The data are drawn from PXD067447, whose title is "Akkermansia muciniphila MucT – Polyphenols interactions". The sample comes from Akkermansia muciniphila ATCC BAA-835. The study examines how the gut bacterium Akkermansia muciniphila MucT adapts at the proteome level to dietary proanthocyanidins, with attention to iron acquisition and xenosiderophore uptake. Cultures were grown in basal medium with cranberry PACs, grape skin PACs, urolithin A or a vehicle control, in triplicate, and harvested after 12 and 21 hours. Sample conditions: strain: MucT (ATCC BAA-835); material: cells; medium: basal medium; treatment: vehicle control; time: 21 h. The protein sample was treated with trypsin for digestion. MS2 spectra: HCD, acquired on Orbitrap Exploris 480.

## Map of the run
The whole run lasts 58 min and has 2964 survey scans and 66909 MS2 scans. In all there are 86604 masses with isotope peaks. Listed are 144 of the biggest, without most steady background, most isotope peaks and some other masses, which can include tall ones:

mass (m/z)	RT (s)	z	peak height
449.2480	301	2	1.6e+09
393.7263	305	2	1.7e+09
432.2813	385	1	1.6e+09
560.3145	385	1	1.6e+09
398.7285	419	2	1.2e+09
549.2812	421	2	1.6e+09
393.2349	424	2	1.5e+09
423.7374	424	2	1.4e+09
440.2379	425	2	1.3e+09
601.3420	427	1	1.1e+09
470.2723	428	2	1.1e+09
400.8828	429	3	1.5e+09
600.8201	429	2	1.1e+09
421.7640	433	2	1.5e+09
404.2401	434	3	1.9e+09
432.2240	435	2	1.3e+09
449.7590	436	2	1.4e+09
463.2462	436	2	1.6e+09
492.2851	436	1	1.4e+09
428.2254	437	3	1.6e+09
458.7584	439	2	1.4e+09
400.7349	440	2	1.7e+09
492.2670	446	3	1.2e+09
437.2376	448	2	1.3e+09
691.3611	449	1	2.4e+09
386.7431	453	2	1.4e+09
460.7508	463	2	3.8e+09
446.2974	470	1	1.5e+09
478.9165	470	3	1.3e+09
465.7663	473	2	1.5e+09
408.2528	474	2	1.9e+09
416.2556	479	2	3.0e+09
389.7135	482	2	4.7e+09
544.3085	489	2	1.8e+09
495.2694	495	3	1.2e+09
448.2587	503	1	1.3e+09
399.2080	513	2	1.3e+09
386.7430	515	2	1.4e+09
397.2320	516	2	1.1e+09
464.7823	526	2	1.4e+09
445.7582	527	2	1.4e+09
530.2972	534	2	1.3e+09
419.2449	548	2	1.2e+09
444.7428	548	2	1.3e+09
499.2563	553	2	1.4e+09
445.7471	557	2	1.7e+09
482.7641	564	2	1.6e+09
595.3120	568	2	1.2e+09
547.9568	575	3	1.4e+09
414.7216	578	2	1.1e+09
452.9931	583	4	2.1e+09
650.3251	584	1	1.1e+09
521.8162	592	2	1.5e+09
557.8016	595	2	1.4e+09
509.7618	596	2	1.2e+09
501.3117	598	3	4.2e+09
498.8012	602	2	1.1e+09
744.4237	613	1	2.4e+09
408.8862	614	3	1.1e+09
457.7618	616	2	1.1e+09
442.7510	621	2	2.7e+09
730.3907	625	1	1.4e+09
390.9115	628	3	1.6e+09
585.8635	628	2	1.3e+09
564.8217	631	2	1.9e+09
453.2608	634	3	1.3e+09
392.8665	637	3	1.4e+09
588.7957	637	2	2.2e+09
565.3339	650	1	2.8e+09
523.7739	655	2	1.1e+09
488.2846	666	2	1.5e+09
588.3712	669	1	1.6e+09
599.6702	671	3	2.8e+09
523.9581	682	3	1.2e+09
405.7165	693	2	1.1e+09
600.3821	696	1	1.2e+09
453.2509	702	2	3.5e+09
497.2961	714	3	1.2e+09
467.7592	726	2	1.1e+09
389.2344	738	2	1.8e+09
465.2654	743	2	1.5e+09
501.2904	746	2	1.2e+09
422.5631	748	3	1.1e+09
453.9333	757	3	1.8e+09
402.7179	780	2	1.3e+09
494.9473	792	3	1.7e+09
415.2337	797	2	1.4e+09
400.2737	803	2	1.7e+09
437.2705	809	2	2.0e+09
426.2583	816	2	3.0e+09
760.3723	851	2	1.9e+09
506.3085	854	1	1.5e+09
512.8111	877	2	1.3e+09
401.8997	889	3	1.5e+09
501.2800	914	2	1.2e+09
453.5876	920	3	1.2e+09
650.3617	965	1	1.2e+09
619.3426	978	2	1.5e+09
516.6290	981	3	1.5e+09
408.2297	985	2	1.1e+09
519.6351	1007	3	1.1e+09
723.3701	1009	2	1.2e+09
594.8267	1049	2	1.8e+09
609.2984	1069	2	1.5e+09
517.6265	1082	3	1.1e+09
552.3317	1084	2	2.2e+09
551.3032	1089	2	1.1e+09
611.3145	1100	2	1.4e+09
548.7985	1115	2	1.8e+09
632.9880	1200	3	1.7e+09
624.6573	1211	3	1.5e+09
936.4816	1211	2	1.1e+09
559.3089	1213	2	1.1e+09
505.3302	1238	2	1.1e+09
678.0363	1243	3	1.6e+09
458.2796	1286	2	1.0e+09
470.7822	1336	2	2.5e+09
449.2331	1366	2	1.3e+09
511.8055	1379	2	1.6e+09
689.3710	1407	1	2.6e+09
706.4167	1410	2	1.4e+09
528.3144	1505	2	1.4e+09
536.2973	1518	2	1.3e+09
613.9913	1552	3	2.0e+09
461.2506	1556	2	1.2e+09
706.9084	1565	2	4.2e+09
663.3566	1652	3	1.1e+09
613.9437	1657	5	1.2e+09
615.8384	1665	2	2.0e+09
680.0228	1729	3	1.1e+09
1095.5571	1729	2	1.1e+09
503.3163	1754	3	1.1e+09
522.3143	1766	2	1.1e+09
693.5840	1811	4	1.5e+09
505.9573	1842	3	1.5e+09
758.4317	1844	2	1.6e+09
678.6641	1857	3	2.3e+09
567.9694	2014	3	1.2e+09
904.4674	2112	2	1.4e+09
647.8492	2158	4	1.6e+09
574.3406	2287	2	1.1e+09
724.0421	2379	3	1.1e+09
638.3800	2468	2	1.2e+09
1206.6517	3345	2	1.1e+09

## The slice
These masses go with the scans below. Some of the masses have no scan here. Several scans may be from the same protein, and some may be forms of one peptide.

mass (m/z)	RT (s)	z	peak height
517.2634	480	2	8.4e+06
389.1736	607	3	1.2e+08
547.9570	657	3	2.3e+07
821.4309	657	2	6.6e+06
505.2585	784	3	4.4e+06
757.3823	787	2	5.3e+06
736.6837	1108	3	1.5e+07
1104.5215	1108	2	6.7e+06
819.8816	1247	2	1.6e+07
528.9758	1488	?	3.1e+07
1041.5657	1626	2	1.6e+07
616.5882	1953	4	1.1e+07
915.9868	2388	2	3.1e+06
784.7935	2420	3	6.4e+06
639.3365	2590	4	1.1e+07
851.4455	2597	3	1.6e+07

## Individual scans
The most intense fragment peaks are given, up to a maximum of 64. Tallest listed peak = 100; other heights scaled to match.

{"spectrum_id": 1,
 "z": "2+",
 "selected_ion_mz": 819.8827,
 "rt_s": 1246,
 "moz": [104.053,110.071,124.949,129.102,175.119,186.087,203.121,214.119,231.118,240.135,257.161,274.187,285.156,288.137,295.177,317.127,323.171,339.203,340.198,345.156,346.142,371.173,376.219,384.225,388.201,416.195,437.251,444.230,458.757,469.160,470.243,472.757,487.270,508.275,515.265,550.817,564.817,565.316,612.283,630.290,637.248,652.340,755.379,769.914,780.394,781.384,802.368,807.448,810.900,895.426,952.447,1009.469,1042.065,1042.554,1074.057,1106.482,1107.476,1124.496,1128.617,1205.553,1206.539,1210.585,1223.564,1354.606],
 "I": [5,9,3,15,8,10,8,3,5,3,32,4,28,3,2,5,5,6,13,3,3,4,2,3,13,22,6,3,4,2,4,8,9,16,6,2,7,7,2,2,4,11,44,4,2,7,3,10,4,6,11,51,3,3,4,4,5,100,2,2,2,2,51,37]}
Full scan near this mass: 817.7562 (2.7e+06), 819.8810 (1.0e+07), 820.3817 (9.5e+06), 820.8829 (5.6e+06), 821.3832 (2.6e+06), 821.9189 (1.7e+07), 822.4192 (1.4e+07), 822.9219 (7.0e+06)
Matched peaks:
ion	m/z
y10	1124.496
y9	1009.469
y11	1223.564
y12	1354.606
y2-NH3	257.161
b4	285.156
b5	416.195
a5	388.201
y8	952.447
y5	652.340
b3	186.087
a6	487.270
y1	175.119
int. VM-CO	203.121
y6	781.384
b6	515.265
y7	895.426
y3	437.251
int. VM	231.118
y10-NH3	1107.476
imm. M	104.053
y2	274.187
y10-H2O	1106.482
int. GGVM	345.156
int. GGV	214.119
int. MVD	346.142
int. GVM	288.137
y11-NH3	1206.539
y11-H2O	1205.553
y11++	612.283
b7	630.290
Interpretation: AGGVMVDGGNESQYVR (99%)
From: Tat (Twin-arginine translocation) pathway signal sequence (CXT95_11375, A0AAX0WHT1)

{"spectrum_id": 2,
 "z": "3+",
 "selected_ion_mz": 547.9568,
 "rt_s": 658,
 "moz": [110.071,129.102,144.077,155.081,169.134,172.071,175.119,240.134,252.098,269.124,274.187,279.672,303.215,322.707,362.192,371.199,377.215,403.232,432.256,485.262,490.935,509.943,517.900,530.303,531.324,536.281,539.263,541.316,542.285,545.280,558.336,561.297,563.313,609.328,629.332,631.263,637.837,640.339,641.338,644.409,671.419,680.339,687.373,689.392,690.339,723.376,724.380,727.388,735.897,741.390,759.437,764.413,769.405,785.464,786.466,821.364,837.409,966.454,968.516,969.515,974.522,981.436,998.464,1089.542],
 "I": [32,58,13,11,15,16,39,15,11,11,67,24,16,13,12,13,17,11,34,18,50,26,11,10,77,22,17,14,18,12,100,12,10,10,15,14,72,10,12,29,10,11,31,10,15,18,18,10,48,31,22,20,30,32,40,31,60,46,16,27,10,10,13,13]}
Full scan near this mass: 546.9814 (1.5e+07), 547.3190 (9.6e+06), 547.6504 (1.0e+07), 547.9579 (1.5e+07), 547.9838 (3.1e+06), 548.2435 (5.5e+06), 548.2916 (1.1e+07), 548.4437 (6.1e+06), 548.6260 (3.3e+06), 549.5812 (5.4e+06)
Matched peaks:
ion	m/z
y4	531.324
y11++	637.837
y1-H2O	129.102
y13+++	490.935
y13++	735.897
y3	432.256
y12++	687.373
y5	644.409
y14+++	509.943
b6-NH3	536.281
y6	759.437
y14++	764.413
parent-NH3+++	542.285
b2	172.071
y2	303.215
a2	144.077
y5++	322.707
y9	1089.542
y9++	545.280
b3-NH3	252.098
b3	269.124
b10-NH3	981.436
y8	974.522
y13-NH3++	727.388
y10++	609.328
Interpretation: NGPVGKDTNDLVERK (99%)
From: Tat (Twin-arginine translocation) pathway signal sequence (CXT95_11375, A0AAX0WHT1)

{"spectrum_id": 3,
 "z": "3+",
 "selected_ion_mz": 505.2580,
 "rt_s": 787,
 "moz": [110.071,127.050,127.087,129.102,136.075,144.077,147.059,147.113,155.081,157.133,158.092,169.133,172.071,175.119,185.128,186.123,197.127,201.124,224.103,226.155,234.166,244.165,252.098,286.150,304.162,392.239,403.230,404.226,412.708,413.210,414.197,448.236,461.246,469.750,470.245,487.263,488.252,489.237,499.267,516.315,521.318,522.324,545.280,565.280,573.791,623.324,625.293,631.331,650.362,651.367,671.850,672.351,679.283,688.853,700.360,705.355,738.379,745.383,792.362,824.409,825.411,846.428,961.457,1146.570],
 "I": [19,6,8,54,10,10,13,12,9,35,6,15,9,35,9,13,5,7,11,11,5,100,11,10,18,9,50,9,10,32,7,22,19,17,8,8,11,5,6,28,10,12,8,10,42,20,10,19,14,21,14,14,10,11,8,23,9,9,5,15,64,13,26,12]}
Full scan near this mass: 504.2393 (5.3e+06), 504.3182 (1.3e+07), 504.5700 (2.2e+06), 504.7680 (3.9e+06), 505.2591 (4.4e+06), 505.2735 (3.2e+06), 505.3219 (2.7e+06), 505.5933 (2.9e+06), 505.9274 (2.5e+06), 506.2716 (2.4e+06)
Compared with scan 2, the neutral mass is about 128.10 Da lighter. The peaks in common include scan 2's b2. Moved by the same mass: that scan's y2 to 175.119 (y1 here), y3 to 304.162 (y2 here), y4 to 403.230 (y3 here), y5 to 516.315 (y4 here), y8 to 846.428 (y7 here).
Matched peaks:
ion	m/z
y3	403.230
y10++	573.791
y1	175.119
y4	516.315
y8	961.457
y12+++	448.236
y11++	623.324
y2	304.162
y12++ isotope	672.351
y12++	671.850
y7	846.428
y10	1146.570
b3-NH3	252.098
a2	144.077
y10-NH3++	565.280
y2-H2O	286.150
y6	745.383
b2	172.071
y9++	545.280
y13++	700.360
y1-NH3	158.092
Interpretation: NGPVGKDTNDLVER (99%)
From: Tat (Twin-arginine translocation) pathway signal sequence (CXT95_11375, A0AAX0WHT1)

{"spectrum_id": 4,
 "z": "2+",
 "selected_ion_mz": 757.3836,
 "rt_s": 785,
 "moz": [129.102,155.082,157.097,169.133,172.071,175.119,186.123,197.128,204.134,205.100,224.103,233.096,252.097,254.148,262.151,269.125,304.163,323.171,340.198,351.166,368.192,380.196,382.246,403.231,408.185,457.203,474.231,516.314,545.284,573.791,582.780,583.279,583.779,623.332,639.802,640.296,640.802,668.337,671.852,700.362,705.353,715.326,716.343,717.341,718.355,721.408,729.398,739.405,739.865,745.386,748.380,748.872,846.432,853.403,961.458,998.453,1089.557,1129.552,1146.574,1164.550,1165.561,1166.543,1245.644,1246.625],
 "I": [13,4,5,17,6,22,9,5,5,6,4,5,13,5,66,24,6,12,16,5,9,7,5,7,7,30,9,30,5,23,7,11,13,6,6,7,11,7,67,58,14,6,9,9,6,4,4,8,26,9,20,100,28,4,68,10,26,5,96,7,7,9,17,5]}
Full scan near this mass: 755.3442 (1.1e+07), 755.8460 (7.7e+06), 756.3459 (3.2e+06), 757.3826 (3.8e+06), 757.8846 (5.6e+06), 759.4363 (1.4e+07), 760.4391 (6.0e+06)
The same neutral mass as scan 3, in a different charge state and at about the same time. Recurring here: scan 3's y6, y7, y8, y9++, y10, y10++, y12++ and y13++.
Matched peaks:
ion	m/z
parent-NH3++	748.872
y10	1146.574
y8	961.458
y12++	671.852
y13++	700.362
y4	516.314
y7	846.432
y9	1089.557
b3	269.125
y10++	573.791
y1	175.119
parent-H2O++	748.380
y11	1245.644
int. PV-CO	169.133
a4	340.198
int. VG-CO	129.102
b3-NH3	252.097
b10	998.453
b4	368.192
int. GK	186.123
y6	745.386
b5-NH3	408.185
b7	668.337
y3	403.231
y2	304.163
b2	172.071
int. PV	197.128
b4-NH3	351.166
y10-NH3	1129.552
int. GPV	254.148
y9++	545.284
int. PVGK	382.246
int. VG	157.097
int. GP	155.082
Interpretation: NGPVGKDTNDLVER (99%)
From: Tat (Twin-arginine translocation) pathway signal sequence (CXT95_11375, A0AAX0WHT1)

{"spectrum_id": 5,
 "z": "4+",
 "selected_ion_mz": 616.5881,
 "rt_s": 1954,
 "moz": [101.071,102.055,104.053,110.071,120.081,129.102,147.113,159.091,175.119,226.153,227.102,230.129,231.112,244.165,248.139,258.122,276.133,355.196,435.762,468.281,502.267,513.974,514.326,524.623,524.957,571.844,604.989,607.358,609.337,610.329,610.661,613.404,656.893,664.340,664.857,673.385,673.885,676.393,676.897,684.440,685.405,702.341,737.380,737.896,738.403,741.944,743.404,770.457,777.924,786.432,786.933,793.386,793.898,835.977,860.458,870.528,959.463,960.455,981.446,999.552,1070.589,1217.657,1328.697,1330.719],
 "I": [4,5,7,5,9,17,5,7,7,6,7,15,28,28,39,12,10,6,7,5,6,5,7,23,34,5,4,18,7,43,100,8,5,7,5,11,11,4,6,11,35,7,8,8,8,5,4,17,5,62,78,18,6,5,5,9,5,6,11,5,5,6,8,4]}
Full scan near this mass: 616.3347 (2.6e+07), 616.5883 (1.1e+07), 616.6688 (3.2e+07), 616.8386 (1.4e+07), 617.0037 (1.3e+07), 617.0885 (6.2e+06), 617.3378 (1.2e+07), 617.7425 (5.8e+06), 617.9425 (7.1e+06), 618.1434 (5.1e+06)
Matched peaks:
ion	m/z
y12++	685.405
b7	793.386
y10++	607.358
y14++	770.457
b9	981.446
imm. M	104.053
b6	664.340
y8++	514.326
y1	175.119
y12-NH3++	676.897
imm. H	110.071
imm. E	102.055
y13++	741.944
y15++	835.977
y9++	571.844
y14+++	513.974
y11++	656.893
imm. Q	101.071
y12-H2O++	676.393
Interpretation: HVQLGEEMGLGVADLSRLNIRR (90%)
From: Tat (Twin-arginine translocation) pathway signal sequence (CXT95_11375, A0AAX0WHT1)

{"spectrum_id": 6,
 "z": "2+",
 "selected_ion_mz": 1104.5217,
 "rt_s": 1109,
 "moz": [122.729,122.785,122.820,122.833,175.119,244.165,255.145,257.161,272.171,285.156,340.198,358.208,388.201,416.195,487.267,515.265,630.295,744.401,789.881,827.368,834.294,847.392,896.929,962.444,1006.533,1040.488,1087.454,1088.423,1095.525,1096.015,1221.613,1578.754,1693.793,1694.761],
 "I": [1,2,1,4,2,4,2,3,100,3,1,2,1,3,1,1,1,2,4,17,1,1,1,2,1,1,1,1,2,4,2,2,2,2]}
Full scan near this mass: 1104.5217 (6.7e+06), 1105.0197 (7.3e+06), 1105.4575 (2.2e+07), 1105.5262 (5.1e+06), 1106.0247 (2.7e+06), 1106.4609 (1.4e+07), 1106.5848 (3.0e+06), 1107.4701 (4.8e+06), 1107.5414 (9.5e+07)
Against scan 1, this peptide measures about 569.28 Da heavier. Recurring here: that scan's b4, b5, b6 and b7. Moved by the same mass: that scan's y1 to 744.401 (y6 here), y3 to 1006.533 (y8 here), y5 to 1221.613 (y10 here), y9 to 1578.754 (y14 here), y10 to 1693.793 (y15 here).
Matched peaks:
ion	m/z
parent-NH3++	1096.015
y2	244.165
y14++	789.881
b4	285.156
b5	416.195
a4	257.161
y14	1578.754
y15	1693.793
y6	744.401
y17++	962.444
y3	358.208
y10	1221.613
parent-H2O++	1095.525
b6	515.265
a6	487.267
y8	1006.533
y16++	896.929
y3-H2O	340.198
b7	630.295
a5	388.201
y19++	1040.488
y15++	847.392
Interpretation: AGGVMVDGGNESQYVRTENPK (99%)
From: Tat (Twin-arginine translocation) pathway signal sequence (CXT95_11375, A0AAX0WHT1)

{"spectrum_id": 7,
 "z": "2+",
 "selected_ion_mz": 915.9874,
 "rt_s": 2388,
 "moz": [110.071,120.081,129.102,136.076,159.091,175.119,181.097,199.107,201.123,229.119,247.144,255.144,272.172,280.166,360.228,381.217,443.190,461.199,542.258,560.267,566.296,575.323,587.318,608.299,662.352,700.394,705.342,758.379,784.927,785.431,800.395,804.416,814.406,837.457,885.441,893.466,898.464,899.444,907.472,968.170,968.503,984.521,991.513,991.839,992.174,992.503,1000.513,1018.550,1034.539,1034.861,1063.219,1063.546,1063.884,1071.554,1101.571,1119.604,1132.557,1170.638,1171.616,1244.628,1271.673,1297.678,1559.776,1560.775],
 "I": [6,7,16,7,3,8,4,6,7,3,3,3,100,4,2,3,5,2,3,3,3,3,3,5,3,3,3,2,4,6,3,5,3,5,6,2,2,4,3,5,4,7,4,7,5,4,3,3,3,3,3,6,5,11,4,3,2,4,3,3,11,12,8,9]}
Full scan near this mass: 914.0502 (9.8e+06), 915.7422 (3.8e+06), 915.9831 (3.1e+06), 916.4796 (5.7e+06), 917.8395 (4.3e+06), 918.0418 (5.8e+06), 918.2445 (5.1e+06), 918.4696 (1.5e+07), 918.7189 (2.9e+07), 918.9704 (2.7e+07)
Matched peaks: none
Interpretation: not identified
Seems to contain ions of: FDPTVTVSFHLTVDPR, charge 2, m/z 915.97; its peaks: y1 175.119, y2 272.172, b4 461.199, y5 587.318, y6 700.394, y7 837.457, y8 984.521, y9 1071.554, b11 1244.628, y11 1271.673, b14 1559.776

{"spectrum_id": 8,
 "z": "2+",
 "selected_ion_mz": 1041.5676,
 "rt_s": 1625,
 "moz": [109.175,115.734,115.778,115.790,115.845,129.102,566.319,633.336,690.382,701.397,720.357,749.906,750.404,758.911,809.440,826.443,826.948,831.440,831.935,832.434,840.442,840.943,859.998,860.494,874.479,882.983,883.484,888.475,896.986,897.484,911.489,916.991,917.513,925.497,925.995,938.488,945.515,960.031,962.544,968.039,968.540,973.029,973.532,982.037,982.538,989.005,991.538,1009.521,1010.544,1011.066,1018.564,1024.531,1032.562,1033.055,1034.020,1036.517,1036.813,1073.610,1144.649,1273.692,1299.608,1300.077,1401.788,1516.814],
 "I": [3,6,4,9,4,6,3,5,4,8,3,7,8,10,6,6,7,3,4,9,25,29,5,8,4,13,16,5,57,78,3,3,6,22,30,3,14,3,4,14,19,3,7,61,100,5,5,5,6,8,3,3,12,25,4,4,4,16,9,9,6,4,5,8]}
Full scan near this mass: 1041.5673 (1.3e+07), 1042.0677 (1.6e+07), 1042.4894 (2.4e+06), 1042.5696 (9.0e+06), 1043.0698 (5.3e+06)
Matched peaks: none
Interpretation: not identified

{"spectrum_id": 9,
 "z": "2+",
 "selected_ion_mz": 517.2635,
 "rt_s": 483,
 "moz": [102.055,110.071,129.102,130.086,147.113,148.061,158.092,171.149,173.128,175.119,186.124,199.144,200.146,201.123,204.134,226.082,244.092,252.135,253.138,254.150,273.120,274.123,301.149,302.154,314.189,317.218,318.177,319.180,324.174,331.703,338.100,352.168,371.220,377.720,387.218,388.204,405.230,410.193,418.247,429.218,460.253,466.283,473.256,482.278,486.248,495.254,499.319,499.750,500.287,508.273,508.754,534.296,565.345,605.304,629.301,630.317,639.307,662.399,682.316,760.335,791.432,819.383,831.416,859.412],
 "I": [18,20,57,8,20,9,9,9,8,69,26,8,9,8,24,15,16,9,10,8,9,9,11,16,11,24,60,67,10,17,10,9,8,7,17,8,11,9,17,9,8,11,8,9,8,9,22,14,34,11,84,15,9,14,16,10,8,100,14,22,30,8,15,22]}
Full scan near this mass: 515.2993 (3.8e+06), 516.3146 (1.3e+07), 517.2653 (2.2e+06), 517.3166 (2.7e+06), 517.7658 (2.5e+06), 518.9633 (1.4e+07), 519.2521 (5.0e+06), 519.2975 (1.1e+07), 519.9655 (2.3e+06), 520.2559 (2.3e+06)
Matched peaks:
ion	m/z
parent-NH3++	508.754
y1	175.119
b8	859.412
b7	760.335
imm. E	102.055
y3-H2O	387.218
b6	629.301
a8	831.416
y5	605.304
y3	405.230
b4	429.218
b3	273.120
y1-NH3	158.092
y3-NH3	388.204
Interpretation: NGTRAEMVR (99%)
From: Tat (Twin-arginine translocation) pathway signal sequence (CXT95_11375, A0AAX0WHT1)

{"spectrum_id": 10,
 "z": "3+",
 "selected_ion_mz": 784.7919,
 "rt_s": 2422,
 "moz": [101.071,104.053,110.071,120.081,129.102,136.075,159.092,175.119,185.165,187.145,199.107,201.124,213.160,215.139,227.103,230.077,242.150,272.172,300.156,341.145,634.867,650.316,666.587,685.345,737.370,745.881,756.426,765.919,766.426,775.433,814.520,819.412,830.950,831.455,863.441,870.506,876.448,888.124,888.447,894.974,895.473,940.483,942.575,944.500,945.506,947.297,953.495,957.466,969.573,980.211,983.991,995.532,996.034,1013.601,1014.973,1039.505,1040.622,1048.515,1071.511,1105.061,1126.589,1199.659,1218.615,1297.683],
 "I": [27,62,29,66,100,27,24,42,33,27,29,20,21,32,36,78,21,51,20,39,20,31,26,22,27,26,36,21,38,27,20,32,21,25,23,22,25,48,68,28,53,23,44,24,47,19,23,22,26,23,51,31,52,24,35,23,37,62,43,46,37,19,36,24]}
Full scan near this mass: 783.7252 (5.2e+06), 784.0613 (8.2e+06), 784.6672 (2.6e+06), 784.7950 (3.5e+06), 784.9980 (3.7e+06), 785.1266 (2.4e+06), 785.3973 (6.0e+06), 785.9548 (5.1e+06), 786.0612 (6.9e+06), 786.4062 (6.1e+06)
Matched peaks:
ion	m/z
y1-H2O	129.102
y10	942.575
b10	1040.622
b2	215.139
a2	187.145
b9	969.573
y11	1013.601
b8	870.506
b12++	634.867
y8	814.520
Interpretation: TLLASRDIVAIDAAGAALLNKAGK (90%)
From: Tat (Twin-arginine translocation) pathway signal sequence (CXT95_11375, A0AAX0WHT1)

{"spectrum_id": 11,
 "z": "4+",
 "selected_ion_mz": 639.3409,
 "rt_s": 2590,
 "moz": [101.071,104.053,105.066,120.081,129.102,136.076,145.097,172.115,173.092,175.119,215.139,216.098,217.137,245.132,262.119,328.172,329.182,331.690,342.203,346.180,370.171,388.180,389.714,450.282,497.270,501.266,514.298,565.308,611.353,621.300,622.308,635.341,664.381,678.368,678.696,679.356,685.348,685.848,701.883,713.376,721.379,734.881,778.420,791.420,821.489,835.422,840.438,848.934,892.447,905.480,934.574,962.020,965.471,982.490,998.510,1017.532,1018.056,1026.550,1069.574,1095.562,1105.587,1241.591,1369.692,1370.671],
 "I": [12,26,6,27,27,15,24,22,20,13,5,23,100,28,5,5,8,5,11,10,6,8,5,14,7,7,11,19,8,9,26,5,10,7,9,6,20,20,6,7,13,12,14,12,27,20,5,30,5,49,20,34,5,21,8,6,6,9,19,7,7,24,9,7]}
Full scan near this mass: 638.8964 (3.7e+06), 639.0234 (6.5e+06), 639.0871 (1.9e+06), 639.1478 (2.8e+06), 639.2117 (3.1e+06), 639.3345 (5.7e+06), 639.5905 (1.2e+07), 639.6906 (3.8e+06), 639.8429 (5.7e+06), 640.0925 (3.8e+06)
Matched peaks:
ion	m/z
a2	217.137
y16++	905.480
y17++	962.020
y15++	848.934
b2	245.132
imm. F	120.081
imm. M	104.053
y11	1241.591
int. TA-CO	145.097
int. SQ	216.098
y12++ isotope	685.848
int. TA	173.092
y12++	685.348
y19++	1069.574
y4	565.308
imm. Y	136.076
y6	778.420
y3	450.282
y1	175.119
imm. Q	101.071
y13++	734.881
y14++	791.420
int. ILD	342.203
b3	346.180
y5	664.381
y12	1369.692
y11++	621.300
int. TASQ	388.180
int. SQI	329.182
y8	998.510
y19+++	713.376
y18-NH3++	1017.532
y6++	389.714
int. LT	215.139
b3-H2O	328.172
Interpretation: MLTASQILDLVKGGEGYNVDFKR (99%)
From: Putative transcriptional regulator (Amuc_0329, B2UMW3)

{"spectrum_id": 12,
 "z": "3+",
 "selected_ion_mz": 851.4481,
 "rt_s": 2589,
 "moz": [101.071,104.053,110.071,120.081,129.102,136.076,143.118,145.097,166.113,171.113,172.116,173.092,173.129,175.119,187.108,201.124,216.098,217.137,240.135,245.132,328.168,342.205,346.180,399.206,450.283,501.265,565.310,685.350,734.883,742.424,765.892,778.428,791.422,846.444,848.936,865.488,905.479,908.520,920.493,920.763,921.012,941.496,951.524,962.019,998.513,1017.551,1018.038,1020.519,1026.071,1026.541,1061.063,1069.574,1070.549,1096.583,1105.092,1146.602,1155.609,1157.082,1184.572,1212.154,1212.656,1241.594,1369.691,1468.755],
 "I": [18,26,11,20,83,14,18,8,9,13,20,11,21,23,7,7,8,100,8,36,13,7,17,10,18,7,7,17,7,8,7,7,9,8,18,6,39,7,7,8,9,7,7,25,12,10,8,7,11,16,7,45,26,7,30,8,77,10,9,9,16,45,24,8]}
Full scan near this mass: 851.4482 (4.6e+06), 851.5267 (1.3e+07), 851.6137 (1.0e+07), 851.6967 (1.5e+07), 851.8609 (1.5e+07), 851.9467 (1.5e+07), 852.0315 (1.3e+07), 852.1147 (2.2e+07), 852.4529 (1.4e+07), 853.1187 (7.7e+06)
Compared with scan 11, this peptide measures about 2.01 Da lighter. Recurring here: that scan's y12, y12++, y13++, y14++, y15++, y16++, y17++ and y19++.
Matched peaks:
ion	m/z
y19++	1069.574
y11	1241.594
y16++	905.479
y20++	1105.092
imm. M	104.053
y17++	962.019
y12	1369.691
y1	175.119
imm. F	120.081
y3	450.283
imm. Q	101.071
y15++	848.936
y12++	685.350
imm. Y	136.076
y8	998.513
y18-NH3++	1017.551
y14++	791.422
y10	1184.572
y13	1468.755
y21++	1146.602
y7	941.496
int. ILD	342.205
y6	778.428
y19-NH3++	1061.063
y20-NH3++	1096.583
y4	565.310
y13++	734.883
Interpretation: M(ox)LT(-h2o)ASQILDLVKGGEGYNVDFKR (80%); or none of these (20%)
From: Putative transcriptional regulator (Amuc_0329, B2UMW3), if the peptide is right

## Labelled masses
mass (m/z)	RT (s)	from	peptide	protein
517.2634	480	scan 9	NGTRAEMVR	Tat (Twin-arginine translocation) pathway signal sequence (A0AAX0WHT1)
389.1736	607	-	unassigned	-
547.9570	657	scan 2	NGPVGKDTNDLVERK	Tat (Twin-arginine translocation) pathway signal sequence (A0AAX0WHT1)
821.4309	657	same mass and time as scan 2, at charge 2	NGPVGKDTNDLVERK	Tat (Twin-arginine translocation) pathway signal sequence (A0AAX0WHT1)
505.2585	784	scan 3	NGPVGKDTNDLVER	Tat (Twin-arginine translocation) pathway signal sequence (A0AAX0WHT1)
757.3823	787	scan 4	NGPVGKDTNDLVER	Tat (Twin-arginine translocation) pathway signal sequence (A0AAX0WHT1)
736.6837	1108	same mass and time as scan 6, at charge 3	AGGVMVDGGNESQYVRTENPK	Tat (Twin-arginine translocation) pathway signal sequence (A0AAX0WHT1)
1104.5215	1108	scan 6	AGGVMVDGGNESQYVRTENPK	Tat (Twin-arginine translocation) pathway signal sequence (A0AAX0WHT1)
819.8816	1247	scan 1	AGGVMVDGGNESQYVR	Tat (Twin-arginine translocation) pathway signal sequence (A0AAX0WHT1)
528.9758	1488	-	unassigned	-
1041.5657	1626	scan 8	unassigned	-
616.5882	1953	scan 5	HVQLGEEMGLGVADLSRLNIRR	Tat (Twin-arginine translocation) pathway signal sequence (A0AAX0WHT1)
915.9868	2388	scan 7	unassigned	-
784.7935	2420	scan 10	TLLASRDIVAIDAAGAALLNKAGK	Tat (Twin-arginine translocation) pathway signal sequence (A0AAX0WHT1)
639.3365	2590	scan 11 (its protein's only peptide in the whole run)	MLTASQILDLVKGGEGYNVDFKR	Putative transcriptional regulator (B2UMW3) (rests on one peptide)
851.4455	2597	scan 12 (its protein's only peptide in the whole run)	M(ox)LT(-h2o)ASQILDLVKGGEGYNVDFKR (uncertain)	Putative transcriptional regulator (B2UMW3), if the peptide is right (rests on one peptide)

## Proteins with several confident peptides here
- Scans 1, 2, 3, 4, 5, 6, 9 and 10: 7 peptides of Tat (Twin-arginine translocation) pathway signal sequence (CXT95_11375, A0AAX0WHT1). These scans cover residues 47-55, 136-156, 238-276 and 279-300 of its 304 residues.